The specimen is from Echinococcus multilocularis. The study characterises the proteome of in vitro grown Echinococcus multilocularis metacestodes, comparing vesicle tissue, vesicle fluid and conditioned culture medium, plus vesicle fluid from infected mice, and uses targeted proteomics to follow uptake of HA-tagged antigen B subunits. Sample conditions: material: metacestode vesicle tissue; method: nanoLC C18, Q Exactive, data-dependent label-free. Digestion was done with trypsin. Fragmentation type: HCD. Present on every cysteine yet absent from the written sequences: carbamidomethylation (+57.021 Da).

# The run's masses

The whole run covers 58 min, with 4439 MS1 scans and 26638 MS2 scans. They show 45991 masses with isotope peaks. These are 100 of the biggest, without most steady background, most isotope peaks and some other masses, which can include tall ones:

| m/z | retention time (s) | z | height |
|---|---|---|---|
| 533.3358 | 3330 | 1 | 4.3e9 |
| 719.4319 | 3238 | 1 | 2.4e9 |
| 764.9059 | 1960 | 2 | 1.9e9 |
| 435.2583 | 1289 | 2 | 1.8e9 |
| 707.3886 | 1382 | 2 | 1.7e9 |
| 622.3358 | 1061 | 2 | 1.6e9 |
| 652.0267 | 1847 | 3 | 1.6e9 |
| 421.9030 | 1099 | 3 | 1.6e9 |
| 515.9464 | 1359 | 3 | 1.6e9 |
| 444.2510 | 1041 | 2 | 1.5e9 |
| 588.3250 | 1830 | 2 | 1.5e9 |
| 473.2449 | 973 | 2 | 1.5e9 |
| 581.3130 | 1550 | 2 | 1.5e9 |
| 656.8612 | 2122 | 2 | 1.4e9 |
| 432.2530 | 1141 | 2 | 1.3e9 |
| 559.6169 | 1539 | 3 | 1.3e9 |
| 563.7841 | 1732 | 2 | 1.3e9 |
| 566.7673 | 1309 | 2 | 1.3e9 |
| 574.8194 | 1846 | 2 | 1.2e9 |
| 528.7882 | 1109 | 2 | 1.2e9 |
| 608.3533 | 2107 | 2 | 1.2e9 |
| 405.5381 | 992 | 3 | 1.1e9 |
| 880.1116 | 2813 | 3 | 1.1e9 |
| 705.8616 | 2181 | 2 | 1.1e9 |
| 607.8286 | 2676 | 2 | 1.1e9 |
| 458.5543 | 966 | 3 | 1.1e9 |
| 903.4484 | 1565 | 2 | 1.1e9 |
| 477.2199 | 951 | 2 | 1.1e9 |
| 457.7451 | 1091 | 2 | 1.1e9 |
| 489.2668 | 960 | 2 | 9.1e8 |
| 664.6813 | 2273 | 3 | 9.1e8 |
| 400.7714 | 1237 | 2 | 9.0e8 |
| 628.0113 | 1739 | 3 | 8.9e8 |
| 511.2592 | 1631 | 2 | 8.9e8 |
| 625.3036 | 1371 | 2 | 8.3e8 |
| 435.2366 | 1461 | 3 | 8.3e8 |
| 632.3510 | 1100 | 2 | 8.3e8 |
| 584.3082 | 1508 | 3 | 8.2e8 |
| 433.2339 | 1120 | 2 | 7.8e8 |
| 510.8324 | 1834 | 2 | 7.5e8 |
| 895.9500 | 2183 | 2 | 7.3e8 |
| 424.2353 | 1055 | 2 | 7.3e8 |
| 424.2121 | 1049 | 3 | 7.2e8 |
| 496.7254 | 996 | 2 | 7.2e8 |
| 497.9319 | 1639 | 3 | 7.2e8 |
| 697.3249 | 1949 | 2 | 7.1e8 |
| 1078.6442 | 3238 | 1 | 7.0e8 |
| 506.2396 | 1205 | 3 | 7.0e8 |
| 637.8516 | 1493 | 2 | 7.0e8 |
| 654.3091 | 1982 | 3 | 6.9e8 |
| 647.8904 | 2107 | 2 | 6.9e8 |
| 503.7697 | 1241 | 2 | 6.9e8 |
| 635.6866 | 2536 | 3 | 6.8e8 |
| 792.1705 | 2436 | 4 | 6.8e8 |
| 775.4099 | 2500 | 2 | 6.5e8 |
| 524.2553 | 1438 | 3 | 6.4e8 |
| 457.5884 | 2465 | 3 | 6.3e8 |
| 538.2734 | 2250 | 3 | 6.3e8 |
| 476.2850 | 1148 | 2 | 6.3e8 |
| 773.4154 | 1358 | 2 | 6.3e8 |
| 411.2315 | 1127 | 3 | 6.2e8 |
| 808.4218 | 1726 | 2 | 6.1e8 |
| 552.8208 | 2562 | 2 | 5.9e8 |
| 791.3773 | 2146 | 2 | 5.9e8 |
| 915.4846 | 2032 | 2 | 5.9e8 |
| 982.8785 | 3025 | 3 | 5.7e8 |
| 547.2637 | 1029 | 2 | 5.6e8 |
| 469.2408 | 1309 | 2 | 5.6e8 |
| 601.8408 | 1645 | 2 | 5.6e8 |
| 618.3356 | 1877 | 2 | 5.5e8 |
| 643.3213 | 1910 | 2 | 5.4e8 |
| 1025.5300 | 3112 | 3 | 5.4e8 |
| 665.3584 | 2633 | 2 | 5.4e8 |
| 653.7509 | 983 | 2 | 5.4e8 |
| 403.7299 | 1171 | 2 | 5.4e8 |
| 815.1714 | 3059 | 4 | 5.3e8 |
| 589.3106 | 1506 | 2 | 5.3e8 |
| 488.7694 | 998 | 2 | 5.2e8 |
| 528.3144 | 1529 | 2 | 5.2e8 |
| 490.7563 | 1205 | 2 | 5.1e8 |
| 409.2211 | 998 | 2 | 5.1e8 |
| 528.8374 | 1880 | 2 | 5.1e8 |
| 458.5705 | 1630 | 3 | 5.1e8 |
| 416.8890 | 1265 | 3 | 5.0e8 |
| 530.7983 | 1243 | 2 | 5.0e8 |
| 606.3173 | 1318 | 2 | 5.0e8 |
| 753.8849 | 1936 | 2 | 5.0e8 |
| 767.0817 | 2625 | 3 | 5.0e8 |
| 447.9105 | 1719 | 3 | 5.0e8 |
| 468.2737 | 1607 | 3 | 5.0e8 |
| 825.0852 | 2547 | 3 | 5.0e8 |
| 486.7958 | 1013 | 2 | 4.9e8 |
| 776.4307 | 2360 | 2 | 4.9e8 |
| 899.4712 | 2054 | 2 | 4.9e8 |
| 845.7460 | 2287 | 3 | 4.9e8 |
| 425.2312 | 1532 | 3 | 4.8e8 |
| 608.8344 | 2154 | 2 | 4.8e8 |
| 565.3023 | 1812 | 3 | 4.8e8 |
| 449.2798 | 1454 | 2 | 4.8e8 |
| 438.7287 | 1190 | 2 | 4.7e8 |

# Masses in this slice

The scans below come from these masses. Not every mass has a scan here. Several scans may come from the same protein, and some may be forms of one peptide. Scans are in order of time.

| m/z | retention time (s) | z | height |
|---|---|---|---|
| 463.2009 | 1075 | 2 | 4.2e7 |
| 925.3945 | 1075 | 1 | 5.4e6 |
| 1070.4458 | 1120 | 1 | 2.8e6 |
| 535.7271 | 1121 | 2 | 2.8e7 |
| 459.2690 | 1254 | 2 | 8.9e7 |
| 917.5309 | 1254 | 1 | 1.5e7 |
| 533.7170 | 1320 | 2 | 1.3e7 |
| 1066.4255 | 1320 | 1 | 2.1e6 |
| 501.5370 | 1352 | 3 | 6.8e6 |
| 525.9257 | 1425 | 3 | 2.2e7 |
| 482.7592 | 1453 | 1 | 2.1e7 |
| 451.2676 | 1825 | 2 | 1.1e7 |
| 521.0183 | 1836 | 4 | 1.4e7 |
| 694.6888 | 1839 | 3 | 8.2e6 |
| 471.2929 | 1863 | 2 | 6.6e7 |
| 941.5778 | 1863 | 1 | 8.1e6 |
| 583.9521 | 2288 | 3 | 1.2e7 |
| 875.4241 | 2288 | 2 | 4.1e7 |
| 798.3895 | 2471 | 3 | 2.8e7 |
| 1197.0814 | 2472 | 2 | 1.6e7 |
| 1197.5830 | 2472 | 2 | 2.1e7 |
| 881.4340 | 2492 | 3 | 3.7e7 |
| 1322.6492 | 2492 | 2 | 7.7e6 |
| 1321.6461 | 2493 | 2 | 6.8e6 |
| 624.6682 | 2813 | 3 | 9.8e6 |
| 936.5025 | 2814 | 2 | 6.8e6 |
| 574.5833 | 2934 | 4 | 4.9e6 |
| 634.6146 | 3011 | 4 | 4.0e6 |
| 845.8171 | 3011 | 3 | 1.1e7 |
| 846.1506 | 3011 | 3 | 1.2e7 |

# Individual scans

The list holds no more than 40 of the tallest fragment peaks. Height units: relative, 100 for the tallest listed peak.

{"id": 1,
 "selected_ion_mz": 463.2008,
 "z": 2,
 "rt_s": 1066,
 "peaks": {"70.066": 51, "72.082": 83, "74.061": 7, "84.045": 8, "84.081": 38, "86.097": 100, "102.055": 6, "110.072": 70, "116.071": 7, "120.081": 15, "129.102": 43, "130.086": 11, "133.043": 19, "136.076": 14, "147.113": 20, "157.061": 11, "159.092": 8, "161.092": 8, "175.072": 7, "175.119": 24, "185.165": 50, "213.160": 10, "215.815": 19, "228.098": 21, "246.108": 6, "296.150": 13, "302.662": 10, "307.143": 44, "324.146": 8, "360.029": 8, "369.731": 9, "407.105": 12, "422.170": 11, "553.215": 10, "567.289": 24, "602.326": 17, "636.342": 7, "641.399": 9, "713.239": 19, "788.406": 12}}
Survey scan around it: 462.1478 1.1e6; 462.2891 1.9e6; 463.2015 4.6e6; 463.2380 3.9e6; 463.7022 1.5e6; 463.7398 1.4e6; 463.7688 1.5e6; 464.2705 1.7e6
Proposed sequence: VLCMDCK
Confidence: confident, 99%
From: Succinate--CoA ligase [ADP-forming] subunit beta, mitochondrial (EmuJ_000519200, A0A068XZR5)
Interpreted peaks: 72.082 imm(V); 84.081 imm(K-NH3); 86.097 imm(L/I); 129.102 y1-H2O; 130.086 y1-NH3; 133.043 imm(C(cam)); 147.113 y1; 185.165 a2; 213.160 b2; 307.143 y2; 407.105 int. CMD; 422.170 y3; 553.215 y4; 713.239 y5

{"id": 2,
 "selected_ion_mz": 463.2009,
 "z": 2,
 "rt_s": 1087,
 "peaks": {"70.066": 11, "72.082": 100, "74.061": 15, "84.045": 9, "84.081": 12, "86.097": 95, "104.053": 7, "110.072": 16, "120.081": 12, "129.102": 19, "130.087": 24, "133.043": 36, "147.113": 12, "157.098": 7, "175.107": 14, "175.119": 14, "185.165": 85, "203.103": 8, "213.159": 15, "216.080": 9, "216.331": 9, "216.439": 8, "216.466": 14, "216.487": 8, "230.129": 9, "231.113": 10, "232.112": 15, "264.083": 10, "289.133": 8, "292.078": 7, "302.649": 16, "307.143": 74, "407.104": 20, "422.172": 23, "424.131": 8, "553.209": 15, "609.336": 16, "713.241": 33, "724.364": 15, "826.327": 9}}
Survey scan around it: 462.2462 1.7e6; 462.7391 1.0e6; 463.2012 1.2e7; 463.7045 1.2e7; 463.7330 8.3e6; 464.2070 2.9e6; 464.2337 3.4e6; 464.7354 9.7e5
Same precursor as scan 1 and at about the same time. Recurring here: that scan's b2, y1, y2, y3, y4 and y5.
Proposed sequence: VLCMDCK
Confidence: confident, 99%
From: Succinate--CoA ligase [ADP-forming] subunit beta, mitochondrial (EmuJ_000519200, A0A068XZR5)
Interpreted peaks: 72.082 imm(V); 84.081 imm(K-NH3); 86.097 imm(L/I); 104.053 imm(M); 129.102 y1-H2O; 130.087 y1-NH3; 133.043 imm(C(cam)); 147.113 y1; 185.165 a2; 213.159 b2; 264.083 int. CM-CO; 289.133 y2-H2O; 292.078 int. CM; 307.143 y2; 407.104 int. CMD; 422.172 y3; 553.209 y4; 713.241 y5; 826.327 y6

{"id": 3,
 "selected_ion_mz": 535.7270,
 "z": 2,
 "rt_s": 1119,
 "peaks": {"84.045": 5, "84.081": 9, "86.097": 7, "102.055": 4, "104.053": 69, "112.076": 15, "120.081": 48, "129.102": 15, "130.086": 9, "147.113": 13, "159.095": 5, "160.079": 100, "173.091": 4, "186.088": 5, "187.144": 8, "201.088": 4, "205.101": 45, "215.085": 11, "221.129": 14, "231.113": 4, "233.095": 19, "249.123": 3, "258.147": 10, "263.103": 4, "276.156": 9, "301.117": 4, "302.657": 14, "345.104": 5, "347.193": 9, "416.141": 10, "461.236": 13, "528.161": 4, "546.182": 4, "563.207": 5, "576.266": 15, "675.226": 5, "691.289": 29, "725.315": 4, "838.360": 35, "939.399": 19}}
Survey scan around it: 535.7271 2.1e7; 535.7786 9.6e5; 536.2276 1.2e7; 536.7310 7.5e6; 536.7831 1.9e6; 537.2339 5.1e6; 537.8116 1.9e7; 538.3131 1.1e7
Proposed sequence: MTFDDNAEK
Confidence: confident, 99%
From: Succinate--CoA ligase [ADP-forming] subunit beta, mitochondrial (EmuJ_000519200, A0A068XZR5)
Interpreted peaks: 84.045 imm(E-H2O); 84.081 imm(K-NH3); 102.055 imm(E); 104.053 imm(M); 120.081 imm(F); 129.102 y1-H2O; 130.086 y1-NH3; 147.113 y1; 173.091 int. AE-CO; 186.088 int. NA; 201.088 int. AE; 205.101 a2; 215.085 b2-H2O; 221.129 int. TF-CO; 231.113 int. TF-H2O; 233.095 b2; 249.123 int. TF; 258.147 y2-H2O; 263.103 int. FD; 276.156 y2; 301.117 int. DNA; 345.104 int. DDN; 347.193 y3; 416.141 int. DDNA; 461.236 y4; 576.266 y5; 691.289 y6; 838.360 y7; 939.399 y8

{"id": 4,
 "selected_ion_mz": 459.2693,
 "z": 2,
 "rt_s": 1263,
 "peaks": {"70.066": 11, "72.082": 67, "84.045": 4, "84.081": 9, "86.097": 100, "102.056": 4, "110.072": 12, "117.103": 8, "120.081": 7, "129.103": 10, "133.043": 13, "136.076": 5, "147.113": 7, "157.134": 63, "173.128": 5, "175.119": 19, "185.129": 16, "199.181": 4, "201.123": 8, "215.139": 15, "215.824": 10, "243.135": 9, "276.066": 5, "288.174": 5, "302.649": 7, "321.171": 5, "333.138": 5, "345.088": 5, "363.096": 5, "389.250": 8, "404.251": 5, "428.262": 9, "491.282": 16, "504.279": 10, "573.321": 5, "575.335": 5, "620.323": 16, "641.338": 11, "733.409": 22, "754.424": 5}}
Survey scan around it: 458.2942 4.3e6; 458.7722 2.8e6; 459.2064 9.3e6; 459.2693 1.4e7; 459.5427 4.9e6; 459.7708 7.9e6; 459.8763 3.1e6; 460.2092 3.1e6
Proposed sequence: AIIESSGLK
Confidence: confident, 99%
From: Succinate--CoA ligase [ADP-forming] subunit beta, mitochondrial (EmuJ_000519200, A0A068XZR5)
Interpreted peaks: 84.045 imm(E-H2O); 84.081 imm(K-NH3); 86.097 imm(L/I); 102.056 imm(E); 129.103 y1-H2O; 147.113 y1; 157.134 a2; 185.129 b2; 215.139 int. IE-CO; 243.135 int. IE; 404.251 y4; 491.282 y5; 620.323 y6; 733.409 y7

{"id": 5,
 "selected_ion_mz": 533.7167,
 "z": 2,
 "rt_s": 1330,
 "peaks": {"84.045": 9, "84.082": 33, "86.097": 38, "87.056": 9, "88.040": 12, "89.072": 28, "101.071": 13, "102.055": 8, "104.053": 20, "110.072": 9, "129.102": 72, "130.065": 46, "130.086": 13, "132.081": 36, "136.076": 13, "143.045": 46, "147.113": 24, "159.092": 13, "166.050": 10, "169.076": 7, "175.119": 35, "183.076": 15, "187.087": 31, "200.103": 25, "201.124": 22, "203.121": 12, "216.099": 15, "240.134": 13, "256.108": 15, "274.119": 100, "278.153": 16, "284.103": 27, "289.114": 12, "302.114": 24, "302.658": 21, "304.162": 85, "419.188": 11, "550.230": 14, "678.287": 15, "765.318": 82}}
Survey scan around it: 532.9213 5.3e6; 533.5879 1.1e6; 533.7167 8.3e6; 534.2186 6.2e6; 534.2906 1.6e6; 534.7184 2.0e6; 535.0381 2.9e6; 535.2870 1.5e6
Proposed sequence: DWSQMDER
Confidence: confident, 99%
From: Succinate--CoA ligase [ADP-forming] subunit beta, mitochondrial (EmuJ_000519200, A0A068XZR5)
Interpreted peaks: 84.045 imm(E-H2O); 88.040 a1; 101.071 imm(Q); 102.055 imm(E); 104.053 imm(M); 159.092 imm(W); 175.119 y1; 216.099 int. SQ; 274.119 a2; 284.103 b2-H2O; 302.114 b2; 304.162 y2; 419.188 y3; 550.230 y4; 678.287 y5; 765.318 y6

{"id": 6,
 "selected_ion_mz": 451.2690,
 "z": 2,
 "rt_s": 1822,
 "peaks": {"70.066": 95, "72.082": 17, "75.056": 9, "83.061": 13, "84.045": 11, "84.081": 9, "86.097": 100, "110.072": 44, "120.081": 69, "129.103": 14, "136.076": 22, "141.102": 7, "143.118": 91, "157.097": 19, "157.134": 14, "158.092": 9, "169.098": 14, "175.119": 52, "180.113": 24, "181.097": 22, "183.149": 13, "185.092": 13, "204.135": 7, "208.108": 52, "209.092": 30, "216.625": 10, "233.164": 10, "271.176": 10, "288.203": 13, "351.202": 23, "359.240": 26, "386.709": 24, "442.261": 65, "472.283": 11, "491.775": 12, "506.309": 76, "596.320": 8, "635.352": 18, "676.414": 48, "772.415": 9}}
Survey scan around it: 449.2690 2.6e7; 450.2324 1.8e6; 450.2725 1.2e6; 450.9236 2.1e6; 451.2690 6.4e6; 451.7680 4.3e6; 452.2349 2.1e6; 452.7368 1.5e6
Proposed sequence: QPGIFALR
Confidence: fairly confident, 90%
From: Succinate--CoA ligase [ADP-forming] subunit beta, mitochondrial (EmuJ_000519200, A0A068XZR5)
Interpreted peaks: 70.066 imm(P); 84.045 imm(Q-NH3); 86.097 imm(L/I); 120.081 imm(F); 158.092 y1-NH3; 175.119 y1; 208.108 b2-H2O; 209.092 b2-NH3; 271.176 y2-NH3; 288.203 y2; 359.240 y3; 442.261 precursor-H2O(2+); 506.309 y4; 596.320 b6-H2O; 676.414 y6

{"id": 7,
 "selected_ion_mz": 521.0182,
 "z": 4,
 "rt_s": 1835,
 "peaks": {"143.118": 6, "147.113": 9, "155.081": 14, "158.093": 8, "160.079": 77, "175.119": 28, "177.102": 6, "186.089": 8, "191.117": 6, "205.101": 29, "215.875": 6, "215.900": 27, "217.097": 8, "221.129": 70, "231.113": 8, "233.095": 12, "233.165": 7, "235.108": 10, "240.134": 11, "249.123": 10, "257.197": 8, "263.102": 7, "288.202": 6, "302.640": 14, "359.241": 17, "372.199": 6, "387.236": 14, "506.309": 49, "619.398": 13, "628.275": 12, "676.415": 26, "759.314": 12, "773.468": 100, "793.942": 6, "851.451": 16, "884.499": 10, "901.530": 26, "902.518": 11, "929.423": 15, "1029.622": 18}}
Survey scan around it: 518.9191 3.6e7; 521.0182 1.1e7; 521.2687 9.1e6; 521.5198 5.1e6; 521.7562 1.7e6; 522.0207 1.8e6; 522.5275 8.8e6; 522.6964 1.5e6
Relative to scan 6, the neutral mass is about 1179.52 Da heavier. Shared peaks include scan 6's y1, y2, y3, y4 and y6.
Proposed sequence: MTFDDNAEKKQPGIFALR
Confidence: confident, 99%
From: Succinate--CoA ligase [ADP-forming] subunit beta, mitochondrial (EmuJ_000519200, A0A068XZR5)
Interpreted peaks: 155.081 int. PG; 158.093 y1-NH3; 175.119 y1; 186.089 int. NA; 205.101 a2; 221.129 int. TF-CO; 231.113 int. TF-H2O; 233.095 b2; 235.108 int. FD-CO; 249.123 int. TF; 257.197 int. KK; 263.102 int. FD; 288.202 y2; 359.241 y3; 387.236 y7(2+); 506.309 y4; 619.398 y5; 676.415 y6; 773.468 y7; 793.942 y14(2+); 851.451 y15(2+); 884.499 y8-NH3; 901.530 y8; 1029.622 y9

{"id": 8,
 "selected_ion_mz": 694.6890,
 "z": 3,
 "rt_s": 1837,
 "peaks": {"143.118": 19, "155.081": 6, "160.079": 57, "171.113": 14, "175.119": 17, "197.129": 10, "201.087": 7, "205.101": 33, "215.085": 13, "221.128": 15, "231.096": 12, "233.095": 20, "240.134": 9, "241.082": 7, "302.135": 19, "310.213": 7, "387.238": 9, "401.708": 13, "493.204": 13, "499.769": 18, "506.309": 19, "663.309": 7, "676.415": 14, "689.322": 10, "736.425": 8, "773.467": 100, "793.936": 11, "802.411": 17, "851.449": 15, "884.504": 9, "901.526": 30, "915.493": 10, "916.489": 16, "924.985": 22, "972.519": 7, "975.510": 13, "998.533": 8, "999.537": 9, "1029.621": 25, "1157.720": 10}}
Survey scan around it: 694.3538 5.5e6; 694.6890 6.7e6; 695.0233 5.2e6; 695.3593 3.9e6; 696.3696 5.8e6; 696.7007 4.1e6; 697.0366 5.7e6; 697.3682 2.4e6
Proposed sequence: MTFDDNAEKKQPGIFALR isolated at M+1
Confidence: confident, 99%
From: Succinate--CoA ligase [ADP-forming] subunit beta, mitochondrial (EmuJ_000519200, A0A068XZR5)
Interpreted peaks: 143.118 int. GI-CO; 155.081 int. PG; 171.113 int. GI; 175.119 y1; 201.087 int. AE; 205.101 a2; 215.085 b2-H2O; 233.095 b2; 387.238 y7(2+); 506.309 y4; 676.415 y6; 736.425 y13(2+); 773.467 y7; 793.936 y14(2+); 851.449 y15(2+); 884.504 y8-NH3; 901.526 y8; 924.985 y16(2+); 975.510 y17(2+); 1029.621 y9; 1157.720 y10

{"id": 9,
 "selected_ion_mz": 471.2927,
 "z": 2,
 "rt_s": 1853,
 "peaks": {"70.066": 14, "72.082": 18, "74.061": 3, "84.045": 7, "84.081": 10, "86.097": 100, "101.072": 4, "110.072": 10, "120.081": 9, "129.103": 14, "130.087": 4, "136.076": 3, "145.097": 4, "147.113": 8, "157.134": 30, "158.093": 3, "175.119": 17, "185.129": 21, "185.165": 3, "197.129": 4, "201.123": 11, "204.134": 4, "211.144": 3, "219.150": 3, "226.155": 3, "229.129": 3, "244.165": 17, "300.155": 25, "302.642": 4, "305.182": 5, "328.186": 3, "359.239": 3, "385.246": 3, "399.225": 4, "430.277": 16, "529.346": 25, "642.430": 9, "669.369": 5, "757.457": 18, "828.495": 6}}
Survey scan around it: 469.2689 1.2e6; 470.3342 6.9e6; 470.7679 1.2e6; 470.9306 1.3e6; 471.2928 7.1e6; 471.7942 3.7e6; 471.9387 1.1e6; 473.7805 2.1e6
Proposed sequence: LADIVALAR
Confidence: confident, 99%
From: Succinate--CoA ligase [ADP-forming] subunit beta, mitochondrial (EmuJ_000519200, A0A068XZR5)
Interpreted peaks: 72.082 imm(V); 86.097 imm(L/I); 157.134 a2; 158.093 y1-NH3; 175.119 y1; 185.129 b2; 229.129 y2-NH3; 300.155 b3; 328.186 int. DIV; 359.239 y3; 399.225 int. ADIV; 430.277 y4; 529.346 y5; 642.430 y6; 757.457 y7; 828.495 y8

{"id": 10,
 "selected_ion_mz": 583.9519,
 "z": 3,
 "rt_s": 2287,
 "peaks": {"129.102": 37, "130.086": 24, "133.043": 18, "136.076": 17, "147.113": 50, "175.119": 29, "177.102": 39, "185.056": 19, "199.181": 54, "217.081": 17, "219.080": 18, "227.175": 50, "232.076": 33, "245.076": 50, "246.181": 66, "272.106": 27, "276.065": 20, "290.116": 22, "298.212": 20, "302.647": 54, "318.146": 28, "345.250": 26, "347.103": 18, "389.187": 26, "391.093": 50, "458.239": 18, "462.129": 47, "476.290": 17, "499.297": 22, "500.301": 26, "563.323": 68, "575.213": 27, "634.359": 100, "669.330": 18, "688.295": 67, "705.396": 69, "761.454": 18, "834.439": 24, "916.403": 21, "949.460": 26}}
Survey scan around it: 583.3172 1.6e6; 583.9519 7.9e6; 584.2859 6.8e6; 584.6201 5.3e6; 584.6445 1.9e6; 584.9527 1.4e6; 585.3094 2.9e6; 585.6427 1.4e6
Proposed sequence: ILACDDLDEAASMVVK
Confidence: confident, 99%
From: Succinate--CoA ligase [ADP-forming] subunit beta, mitochondrial (EmuJ_000519200, A0A068XZR5)
Interpreted peaks: 129.102 y1-H2O; 130.086 y1-NH3; 133.043 imm(C(cam)); 147.113 y1; 199.181 a2; 217.081 int. DE-CO; 219.080 int. SM; 227.175 b2; 232.076 int. AC; 245.076 int. DE; 246.181 y2; 272.106 int. ASM-H2O; 276.065 int. CD; 290.116 int. ASM; 298.212 b3; 318.146 int. SMV; 345.250 y3; 347.103 int. ACD; 389.187 int. ASMV; 391.093 int. CDD; 458.239 b4; 462.129 int. ACDD; 476.290 y4; 563.323 y5; 634.359 y6; 688.295 b6; 705.396 y7; 834.439 y8; 916.403 b8; 949.460 y9

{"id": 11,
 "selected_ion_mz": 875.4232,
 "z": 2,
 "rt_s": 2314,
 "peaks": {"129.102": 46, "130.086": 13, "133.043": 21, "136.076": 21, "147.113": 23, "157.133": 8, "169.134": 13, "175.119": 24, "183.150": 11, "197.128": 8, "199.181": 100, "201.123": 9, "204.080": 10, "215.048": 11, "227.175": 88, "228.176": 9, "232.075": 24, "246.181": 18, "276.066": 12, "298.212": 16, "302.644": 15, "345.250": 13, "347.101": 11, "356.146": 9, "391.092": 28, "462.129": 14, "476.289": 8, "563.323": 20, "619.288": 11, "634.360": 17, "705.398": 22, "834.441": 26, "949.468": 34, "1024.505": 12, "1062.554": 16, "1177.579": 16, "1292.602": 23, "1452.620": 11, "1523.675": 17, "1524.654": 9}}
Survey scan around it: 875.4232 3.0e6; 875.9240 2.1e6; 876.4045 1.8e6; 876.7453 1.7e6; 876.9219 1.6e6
The same neutral mass as scan 10, at another charge and at about the same time. Recurring here: that scan's y2, y3, y4, y5, y6, y7, y8 and y9.
Proposed sequence: ILACDDLDEAASMVVK
Confidence: confident, 99%
From: Succinate--CoA ligase [ADP-forming] subunit beta, mitochondrial (EmuJ_000519200, A0A068XZR5)
Interpreted peaks: 129.102 y1-H2O; 130.086 y1-NH3; 133.043 imm(C(cam)); 147.113 y1; 199.181 a2; 204.080 int. AC-CO; 227.175 b2; 232.075 int. AC; 246.181 y2; 276.066 int. CD; 298.212 b3; 345.250 y3; 347.101 int. ACD; 391.092 int. CDD; 462.129 int. ACDD; 476.289 y4; 563.323 y5; 634.360 y6; 705.398 y7; 834.441 y8; 949.468 y9; 1062.554 y10; 1177.579 y11; 1292.602 y12; 1523.675 y14

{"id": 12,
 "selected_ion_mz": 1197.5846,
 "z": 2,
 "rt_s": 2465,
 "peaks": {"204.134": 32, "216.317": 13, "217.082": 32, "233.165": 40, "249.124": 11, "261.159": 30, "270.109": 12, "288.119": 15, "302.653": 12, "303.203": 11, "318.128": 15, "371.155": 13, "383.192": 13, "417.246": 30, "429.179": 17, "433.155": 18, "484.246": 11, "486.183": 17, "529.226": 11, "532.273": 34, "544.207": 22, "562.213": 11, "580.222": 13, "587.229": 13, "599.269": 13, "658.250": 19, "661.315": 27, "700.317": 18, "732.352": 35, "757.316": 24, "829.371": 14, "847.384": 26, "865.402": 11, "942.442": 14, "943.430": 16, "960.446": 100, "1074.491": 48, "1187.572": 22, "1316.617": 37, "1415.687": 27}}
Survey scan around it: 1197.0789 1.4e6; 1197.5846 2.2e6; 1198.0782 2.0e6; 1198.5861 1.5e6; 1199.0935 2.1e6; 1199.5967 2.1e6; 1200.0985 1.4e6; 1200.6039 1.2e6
Proposed sequence: LFTDTDATLVEINPMAEDNVGK isolated at M+1
Confidence: confident, 99%
From: Succinate--CoA ligase [ADP-forming] subunit beta, mitochondrial (EmuJ_000519200, A0A068XZR5)
Interpreted peaks: 204.134 y2; 217.082 int. TD; 233.165 a2; 249.124 int. FT; 261.159 b2; 270.109 int. TDA-H2O; 288.119 int. TDA; 303.203 y3; 318.128 int. TDT; 417.246 y4; 429.179 int. PMAE; 433.155 int. TDTD; 532.273 y5; 544.207 int. PMAED; 658.250 int. PMAEDN; 661.315 y6; 732.352 y7; 847.384 b8-H2O; 865.402 b8; 942.442 y9-H2O; 960.446 y9; 1074.491 y10; 1187.572 y11; 1316.617 y12; 1415.687 y13

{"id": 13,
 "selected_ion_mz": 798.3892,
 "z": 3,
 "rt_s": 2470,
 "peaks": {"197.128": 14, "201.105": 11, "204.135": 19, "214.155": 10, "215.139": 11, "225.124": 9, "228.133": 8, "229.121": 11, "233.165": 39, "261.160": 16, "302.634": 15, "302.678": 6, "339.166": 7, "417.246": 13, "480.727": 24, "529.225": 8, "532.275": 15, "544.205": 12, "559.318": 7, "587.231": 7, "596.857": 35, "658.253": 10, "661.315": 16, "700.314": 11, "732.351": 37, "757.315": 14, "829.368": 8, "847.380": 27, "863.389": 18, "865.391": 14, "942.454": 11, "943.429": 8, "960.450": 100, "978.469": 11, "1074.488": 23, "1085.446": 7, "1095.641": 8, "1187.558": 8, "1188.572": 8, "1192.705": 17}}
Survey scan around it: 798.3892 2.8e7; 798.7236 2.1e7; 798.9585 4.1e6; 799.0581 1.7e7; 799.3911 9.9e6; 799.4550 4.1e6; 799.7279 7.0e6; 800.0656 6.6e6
Proposed sequence: LFTDTDATLVEINPMAEDNVGK
Confidence: confident, 99%
From: Succinate--CoA ligase [ADP-forming] subunit beta, mitochondrial (EmuJ_000519200, A0A068XZR5)
Interpreted peaks: 197.128 int. TL-H2O; 204.135 y2; 215.139 int. TL; 228.133 int. IN; 233.165 a2; 261.160 b2; 417.246 y4; 480.727 y9(2+); 532.275 y5; 544.205 int. PMAED; 658.253 int. PMAEDN; 661.315 y6; 732.351 y7; 847.380 b8-H2O; 863.389 y8; 865.391 b8; 943.429 y9-NH3; 960.450 y9; 978.469 b9; 1074.488 y10; 1187.558 y11; 1188.572 b11-H2O

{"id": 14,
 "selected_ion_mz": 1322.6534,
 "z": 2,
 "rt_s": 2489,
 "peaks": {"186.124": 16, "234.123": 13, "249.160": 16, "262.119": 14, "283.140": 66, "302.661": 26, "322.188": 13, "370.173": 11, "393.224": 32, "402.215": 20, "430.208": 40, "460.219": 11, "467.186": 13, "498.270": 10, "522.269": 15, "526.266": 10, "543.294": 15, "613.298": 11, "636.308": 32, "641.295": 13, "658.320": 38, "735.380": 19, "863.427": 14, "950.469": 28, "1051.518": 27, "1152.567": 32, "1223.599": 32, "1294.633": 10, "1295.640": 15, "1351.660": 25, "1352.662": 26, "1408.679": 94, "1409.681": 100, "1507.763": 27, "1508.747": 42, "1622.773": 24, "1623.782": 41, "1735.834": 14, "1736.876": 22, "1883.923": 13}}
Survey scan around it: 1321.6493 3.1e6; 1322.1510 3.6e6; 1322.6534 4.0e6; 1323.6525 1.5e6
Proposed sequence: LYGGSPANFLDVGGAATTSQVNEAFR isolated at M+2
Confidence: confident, 98%
From: Succinate--CoA ligase [ADP-forming] subunit beta, mitochondrial (EmuJ_000519200, A0A068XZR5)
Interpreted peaks: 234.123 int. NF-CO; 249.160 a2; 262.119 int. NF; 283.140 int. PAN; 322.188 y2; 370.173 int. SPAN; 393.224 y3; 430.208 int. PANF; 460.219 b5-H2O; 522.269 y4; 543.294 int. PANFL; 636.308 y5; 658.320 int. PANFLD; 735.380 y6; 863.427 y7; 950.469 y8; 1051.518 y9; 1152.567 y10; 1223.599 y11; 1294.633 y12; 1295.640 y12 iso1; 1351.660 y13; 1352.662 y13 iso1; 1408.679 y14; 1409.681 y14 iso1; 1507.763 y15; 1622.773 y16; 1623.782 y16 iso1; 1735.834 y17

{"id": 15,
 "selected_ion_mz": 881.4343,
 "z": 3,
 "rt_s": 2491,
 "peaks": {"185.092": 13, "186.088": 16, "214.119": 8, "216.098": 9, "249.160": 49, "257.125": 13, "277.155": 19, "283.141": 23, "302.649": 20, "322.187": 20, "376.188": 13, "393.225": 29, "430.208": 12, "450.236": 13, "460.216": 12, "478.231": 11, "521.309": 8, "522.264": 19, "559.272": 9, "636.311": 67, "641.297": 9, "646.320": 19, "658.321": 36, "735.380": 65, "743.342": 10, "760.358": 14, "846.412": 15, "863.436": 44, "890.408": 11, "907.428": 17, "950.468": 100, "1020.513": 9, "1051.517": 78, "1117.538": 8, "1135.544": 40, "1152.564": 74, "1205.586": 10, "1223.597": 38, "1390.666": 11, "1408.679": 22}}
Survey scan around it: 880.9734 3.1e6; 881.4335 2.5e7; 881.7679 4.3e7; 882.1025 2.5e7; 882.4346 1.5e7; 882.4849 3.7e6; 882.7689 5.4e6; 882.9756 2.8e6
Proposed sequence: LYGGSPANFLDVGGAATTSQVNEAFR
Confidence: confident, 99%
From: Succinate--CoA ligase [ADP-forming] subunit beta, mitochondrial (EmuJ_000519200, A0A068XZR5)
Interpreted peaks: 185.092 int. SP; 186.088 int. AN; 214.119 int. VN; 216.098 int. SQ; 249.160 a2; 257.125 int. GGAA; 277.155 b2; 283.141 int. PAN; 322.187 y2; 376.188 int. FLD; 393.225 y3; 430.208 int. PANF; 450.236 a5; 460.216 b5-H2O; 478.231 b5; 522.264 y4; 636.311 y5; 646.320 b7; 658.321 int. PANFLD; 735.380 y6; 743.342 b8-NH3; 760.358 b8; 846.412 y7-NH3; 863.436 y7; 890.408 b9-NH3; 907.428 b9; 950.468 y8; 1020.513 b10; 1051.517 y9; 1117.538 b11-H2O; 1135.544 b11; 1152.564 y10; 1205.586 y11-H2O; 1223.597 y11; 1390.666 y14-H2O; 1408.679 y14

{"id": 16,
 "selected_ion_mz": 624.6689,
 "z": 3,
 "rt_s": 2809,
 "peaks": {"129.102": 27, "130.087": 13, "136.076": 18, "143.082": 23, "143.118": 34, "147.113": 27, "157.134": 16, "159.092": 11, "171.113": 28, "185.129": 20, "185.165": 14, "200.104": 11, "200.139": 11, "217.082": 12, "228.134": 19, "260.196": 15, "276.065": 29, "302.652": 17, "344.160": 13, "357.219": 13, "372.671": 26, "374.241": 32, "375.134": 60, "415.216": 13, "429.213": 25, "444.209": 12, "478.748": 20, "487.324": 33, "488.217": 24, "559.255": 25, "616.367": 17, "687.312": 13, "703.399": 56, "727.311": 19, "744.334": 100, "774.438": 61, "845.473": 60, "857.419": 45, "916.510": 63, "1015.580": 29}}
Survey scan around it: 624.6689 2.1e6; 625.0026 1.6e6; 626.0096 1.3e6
Proposed sequence: CDVIAQGIVAAASELNIK
Confidence: confident, 99%
From: Succinate--CoA ligase [ADP-forming] subunit beta, mitochondrial (EmuJ_000519200, A0A068XZR5)
Interpreted peaks: 129.102 y1-H2O; 130.087 y1-NH3; 143.082 int. AA; 143.118 int. GI-CO; 147.113 y1; 157.134 int. IA-CO; 171.113 int. GI; 185.129 int. IA; 200.104 int. AQ; 200.139 int. LN-CO; 217.082 int. SE; 228.134 int. LN; 260.196 y2; 276.065 b2; 374.241 y3; 375.134 b3; 444.209 int. SELN; 487.324 y4; 488.217 b4; 559.255 b5; 616.367 y5; 687.312 b6; 703.399 y6; 727.311 b7-NH3; 744.334 b7; 774.438 y7; 845.473 y8; 857.419 b8; 916.510 y9; 1015.580 y10

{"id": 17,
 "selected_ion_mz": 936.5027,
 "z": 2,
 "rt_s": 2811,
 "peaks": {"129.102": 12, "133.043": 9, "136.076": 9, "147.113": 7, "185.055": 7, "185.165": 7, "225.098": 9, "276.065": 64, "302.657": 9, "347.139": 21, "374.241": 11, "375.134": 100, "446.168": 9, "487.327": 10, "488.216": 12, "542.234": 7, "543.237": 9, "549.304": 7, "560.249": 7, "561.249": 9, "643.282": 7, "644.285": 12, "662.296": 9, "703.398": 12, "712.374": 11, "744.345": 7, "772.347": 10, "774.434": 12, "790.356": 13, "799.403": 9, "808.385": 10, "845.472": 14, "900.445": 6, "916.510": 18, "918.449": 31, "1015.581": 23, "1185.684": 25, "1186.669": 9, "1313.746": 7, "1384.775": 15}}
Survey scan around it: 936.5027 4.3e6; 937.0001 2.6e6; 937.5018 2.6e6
Same neutral mass as scan 16, at another charge and at about the same time. The peaks in common include scan 16's y1, y3, y4, y6, y7, y8, y9 and y10.
Proposed sequence: CDVIAQGIVAAASELNIK
Confidence: confident, 99%
From: Succinate--CoA ligase [ADP-forming] subunit beta, mitochondrial (EmuJ_000519200, A0A068XZR5)
Interpreted peaks: 129.102 y1-H2O; 133.043 a1; 147.113 y1; 276.065 b2; 347.139 a3; 374.241 y3; 375.134 b3; 487.327 y4; 488.216 b4; 703.398 y6; 744.345 b7; 774.434 y7; 845.472 y8; 916.510 y9; 1015.581 y10; 1185.684 y12; 1313.746 y13; 1384.775 y14

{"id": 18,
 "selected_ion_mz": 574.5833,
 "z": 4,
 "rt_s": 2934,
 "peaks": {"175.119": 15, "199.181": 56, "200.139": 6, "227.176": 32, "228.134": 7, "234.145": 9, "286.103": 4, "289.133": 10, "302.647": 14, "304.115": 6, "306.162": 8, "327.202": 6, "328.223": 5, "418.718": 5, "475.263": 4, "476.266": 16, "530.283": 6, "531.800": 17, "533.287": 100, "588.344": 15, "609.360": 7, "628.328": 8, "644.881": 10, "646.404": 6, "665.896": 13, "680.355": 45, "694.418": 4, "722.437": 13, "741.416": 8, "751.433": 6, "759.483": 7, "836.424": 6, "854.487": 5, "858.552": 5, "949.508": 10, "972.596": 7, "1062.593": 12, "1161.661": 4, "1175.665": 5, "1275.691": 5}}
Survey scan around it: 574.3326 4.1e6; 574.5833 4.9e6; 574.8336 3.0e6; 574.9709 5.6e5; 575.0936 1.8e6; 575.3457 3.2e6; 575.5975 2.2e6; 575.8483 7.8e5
Proposed sequence: LITSDPKVHAILVNIFGGIMR isolated at M+1
Confidence: confident, 99%
From: Succinate--CoA ligase [ADP-forming] subunit beta, mitochondrial (EmuJ_000519200, A0A068XZR5)
Interpreted peaks: 175.119 y1; 199.181 a2; 200.139 int. NI-CO; 227.176 b2; 228.134 int. NI; 286.103 int. TSD-H2O; 289.133 y2-NH3; 304.115 int. TSD; 306.162 y2; 327.202 int. LVN; 328.223 b3; 476.266 y4; 530.283 b5; 531.800 b10(2+); 533.287 y5; 588.344 b11(2+); 644.881 b12(2+); 646.404 int. PKVHAI; 680.355 y6; 694.418 b13(2+); 751.433 b14(2+); 1062.593 b10

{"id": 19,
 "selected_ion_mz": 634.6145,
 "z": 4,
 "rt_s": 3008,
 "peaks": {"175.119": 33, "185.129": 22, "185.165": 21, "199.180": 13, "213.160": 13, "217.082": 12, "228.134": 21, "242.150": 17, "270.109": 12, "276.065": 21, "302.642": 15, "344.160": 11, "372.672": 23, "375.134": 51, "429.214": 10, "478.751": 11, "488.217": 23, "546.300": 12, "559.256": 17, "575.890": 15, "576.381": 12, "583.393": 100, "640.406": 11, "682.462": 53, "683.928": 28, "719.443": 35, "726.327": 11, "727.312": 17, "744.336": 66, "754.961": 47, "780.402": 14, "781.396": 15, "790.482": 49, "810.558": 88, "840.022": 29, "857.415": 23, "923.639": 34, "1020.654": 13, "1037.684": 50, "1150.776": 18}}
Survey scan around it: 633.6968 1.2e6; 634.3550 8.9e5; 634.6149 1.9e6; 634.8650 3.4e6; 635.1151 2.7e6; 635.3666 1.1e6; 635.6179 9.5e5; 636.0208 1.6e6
Relative to scan 17, this peptide measures about 663.44 Da heavier. Recurring here: that scan's b2, b3, b4 and b7. Moved by the same mass: that scan's y1 to 810.558 (y7 here), y3 to 1037.684 (y9 here), y4 to 1150.776 (y10 here).
Proposed sequence: CDVIAQGIVAAASELNIKVPLVVR
Confidence: confident, 99%
From: Succinate--CoA ligase [ADP-forming] subunit beta, mitochondrial (EmuJ_000519200, A0A068XZR5)
Interpreted peaks: 175.119 y1; 185.129 int. IA; 185.165 int. VI-CO; 213.160 int. VI; 217.082 int. SE; 228.134 int. LN; 242.150 int. VAA; 276.065 b2; 375.134 b3; 488.217 b4; 559.256 b5; 575.890 y10(2+); 583.393 y5; 640.406 y11(2+); 682.462 y6; 683.928 y12(2+); 719.443 y13(2+); 726.327 b7-H2O; 727.312 b7-NH3; 744.336 b7; 754.961 y14(2+); 790.482 y15(2+); 810.558 y7; 840.022 y16(2+); 857.415 b8; 923.639 y8; 1020.654 y9-NH3; 1037.684 y9; 1150.776 y10

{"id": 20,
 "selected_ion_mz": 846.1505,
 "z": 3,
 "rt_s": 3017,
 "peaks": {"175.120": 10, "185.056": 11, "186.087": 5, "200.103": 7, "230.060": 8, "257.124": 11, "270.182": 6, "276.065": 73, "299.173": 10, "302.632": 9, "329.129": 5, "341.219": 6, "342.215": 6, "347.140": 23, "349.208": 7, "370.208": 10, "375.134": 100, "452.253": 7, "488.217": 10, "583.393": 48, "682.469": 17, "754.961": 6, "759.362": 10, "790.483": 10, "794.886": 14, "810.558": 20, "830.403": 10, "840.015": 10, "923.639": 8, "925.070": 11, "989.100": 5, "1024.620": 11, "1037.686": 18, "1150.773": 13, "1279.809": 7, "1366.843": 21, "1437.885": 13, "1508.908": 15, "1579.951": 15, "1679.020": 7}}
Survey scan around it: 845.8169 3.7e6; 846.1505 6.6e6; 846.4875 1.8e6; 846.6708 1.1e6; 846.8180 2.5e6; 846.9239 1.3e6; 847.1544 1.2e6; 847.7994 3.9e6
Proposed sequence: CDVIAQGIVAAASELNIKVPLVVR isolated at M+1
Confidence: confident, 99%
From: Succinate--CoA ligase [ADP-forming] subunit beta, mitochondrial (EmuJ_000519200, A0A068XZR5)
Interpreted peaks: 175.120 y1; 186.087 int. QG; 200.103 int. AQ; 257.124 int. AQG; 270.182 int. GIV; 276.065 b2; 299.173 int. QGI; 341.219 int. LNI; 347.140 a3; 370.208 int. IAQG; 375.134 b3; 488.217 b4; 583.393 y5; 682.469 y6; 754.961 y14(2+); 790.483 y15(2+); 810.558 y7; 840.015 y16(2+); 923.639 y8; 925.070 y18(2+); 989.100 y19(2+); 1024.620 y20(2+); 1037.686 y9; 1150.773 y10; 1279.809 y11; 1366.843 y12; 1437.885 y13; 1508.908 y14; 1579.951 y15; 1679.020 y16

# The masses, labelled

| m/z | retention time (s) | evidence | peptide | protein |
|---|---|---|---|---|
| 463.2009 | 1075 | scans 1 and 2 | VLCMDCK | Succinate--CoA ligase [ADP-forming] subunit beta, mitochondrial (A0A068XZR5) |
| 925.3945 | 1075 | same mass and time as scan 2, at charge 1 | VLCMDCK | Succinate--CoA ligase [ADP-forming] subunit beta, mitochondrial (A0A068XZR5) |
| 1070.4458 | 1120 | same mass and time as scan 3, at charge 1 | MTFDDNAEK | Succinate--CoA ligase [ADP-forming] subunit beta, mitochondrial (A0A068XZR5) |
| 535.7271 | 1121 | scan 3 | MTFDDNAEK | Succinate--CoA ligase [ADP-forming] subunit beta, mitochondrial (A0A068XZR5) |
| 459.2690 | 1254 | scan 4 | AIIESSGLK | Succinate--CoA ligase [ADP-forming] subunit beta, mitochondrial (A0A068XZR5) |
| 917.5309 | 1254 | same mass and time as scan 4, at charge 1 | AIIESSGLK | Succinate--CoA ligase [ADP-forming] subunit beta, mitochondrial (A0A068XZR5) |
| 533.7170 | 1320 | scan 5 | DWSQMDER | Succinate--CoA ligase [ADP-forming] subunit beta, mitochondrial (A0A068XZR5) |
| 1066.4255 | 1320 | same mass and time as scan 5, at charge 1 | DWSQMDER | Succinate--CoA ligase [ADP-forming] subunit beta, mitochondrial (A0A068XZR5) |
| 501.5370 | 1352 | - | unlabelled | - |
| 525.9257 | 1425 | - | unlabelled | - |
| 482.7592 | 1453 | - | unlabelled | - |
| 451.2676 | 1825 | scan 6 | QPGIFALR | Succinate--CoA ligase [ADP-forming] subunit beta, mitochondrial (A0A068XZR5) |
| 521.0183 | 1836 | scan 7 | MTFDDNAEKKQPGIFALR | Succinate--CoA ligase [ADP-forming] subunit beta, mitochondrial (A0A068XZR5) |
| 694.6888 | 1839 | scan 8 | MTFDDNAEKKQPGIFALR isolated at M+1 | Succinate--CoA ligase [ADP-forming] subunit beta, mitochondrial (A0A068XZR5) |
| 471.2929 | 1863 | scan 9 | LADIVALAR | Succinate--CoA ligase [ADP-forming] subunit beta, mitochondrial (A0A068XZR5) |
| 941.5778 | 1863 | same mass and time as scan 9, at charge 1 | LADIVALAR | Succinate--CoA ligase [ADP-forming] subunit beta, mitochondrial (A0A068XZR5) |
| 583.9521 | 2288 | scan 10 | ILACDDLDEAASMVVK | Succinate--CoA ligase [ADP-forming] subunit beta, mitochondrial (A0A068XZR5) |
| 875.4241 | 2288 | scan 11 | ILACDDLDEAASMVVK | Succinate--CoA ligase [ADP-forming] subunit beta, mitochondrial (A0A068XZR5) |
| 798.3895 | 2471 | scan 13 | LFTDTDATLVEINPMAEDNVGK | Succinate--CoA ligase [ADP-forming] subunit beta, mitochondrial (A0A068XZR5) |
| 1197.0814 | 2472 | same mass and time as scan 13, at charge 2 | LFTDTDATLVEINPMAEDNVGK | Succinate--CoA ligase [ADP-forming] subunit beta, mitochondrial (A0A068XZR5) |
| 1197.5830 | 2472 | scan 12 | LFTDTDATLVEINPMAEDNVGK isolated at M+1 | Succinate--CoA ligase [ADP-forming] subunit beta, mitochondrial (A0A068XZR5) |
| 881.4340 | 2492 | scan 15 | LYGGSPANFLDVGGAATTSQVNEAFR | Succinate--CoA ligase [ADP-forming] subunit beta, mitochondrial (A0A068XZR5) |
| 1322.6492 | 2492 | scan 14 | LYGGSPANFLDVGGAATTSQVNEAFR isolated at M+2 | Succinate--CoA ligase [ADP-forming] subunit beta, mitochondrial (A0A068XZR5) |
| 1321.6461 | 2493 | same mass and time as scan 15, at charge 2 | LYGGSPANFLDVGGAATTSQVNEAFR | Succinate--CoA ligase [ADP-forming] subunit beta, mitochondrial (A0A068XZR5) |
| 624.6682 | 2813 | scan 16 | CDVIAQGIVAAASELNIK | Succinate--CoA ligase [ADP-forming] subunit beta, mitochondrial (A0A068XZR5) |
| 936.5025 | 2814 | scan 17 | CDVIAQGIVAAASELNIK | Succinate--CoA ligase [ADP-forming] subunit beta, mitochondrial (A0A068XZR5) |
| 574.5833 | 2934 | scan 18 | LITSDPKVHAILVNIFGGIMR isolated at M+1 | Succinate--CoA ligase [ADP-forming] subunit beta, mitochondrial (A0A068XZR5) |
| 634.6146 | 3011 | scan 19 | CDVIAQGIVAAASELNIKVPLVVR | Succinate--CoA ligase [ADP-forming] subunit beta, mitochondrial (A0A068XZR5) |
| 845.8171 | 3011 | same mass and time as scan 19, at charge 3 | CDVIAQGIVAAASELNIKVPLVVR | Succinate--CoA ligase [ADP-forming] subunit beta, mitochondrial (A0A068XZR5) |
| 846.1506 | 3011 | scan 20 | CDVIAQGIVAAASELNIKVPLVVR isolated at M+1 | Succinate--CoA ligase [ADP-forming] subunit beta, mitochondrial (A0A068XZR5) |

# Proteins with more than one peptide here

- Scans 1, 2, 3, 4, 5, 6, 7, 8, 9, 10, 11, 12, 13, 14, 15, 16, 17, 18, 19 and 20: 13 peptides of Succinate--CoA ligase [ADP-forming] subunit beta, mitochondrial (EmuJ_000519200, A0A068XZR5). These scans cover residues 221-275, 312-382 and 393-426 of its 438 residues.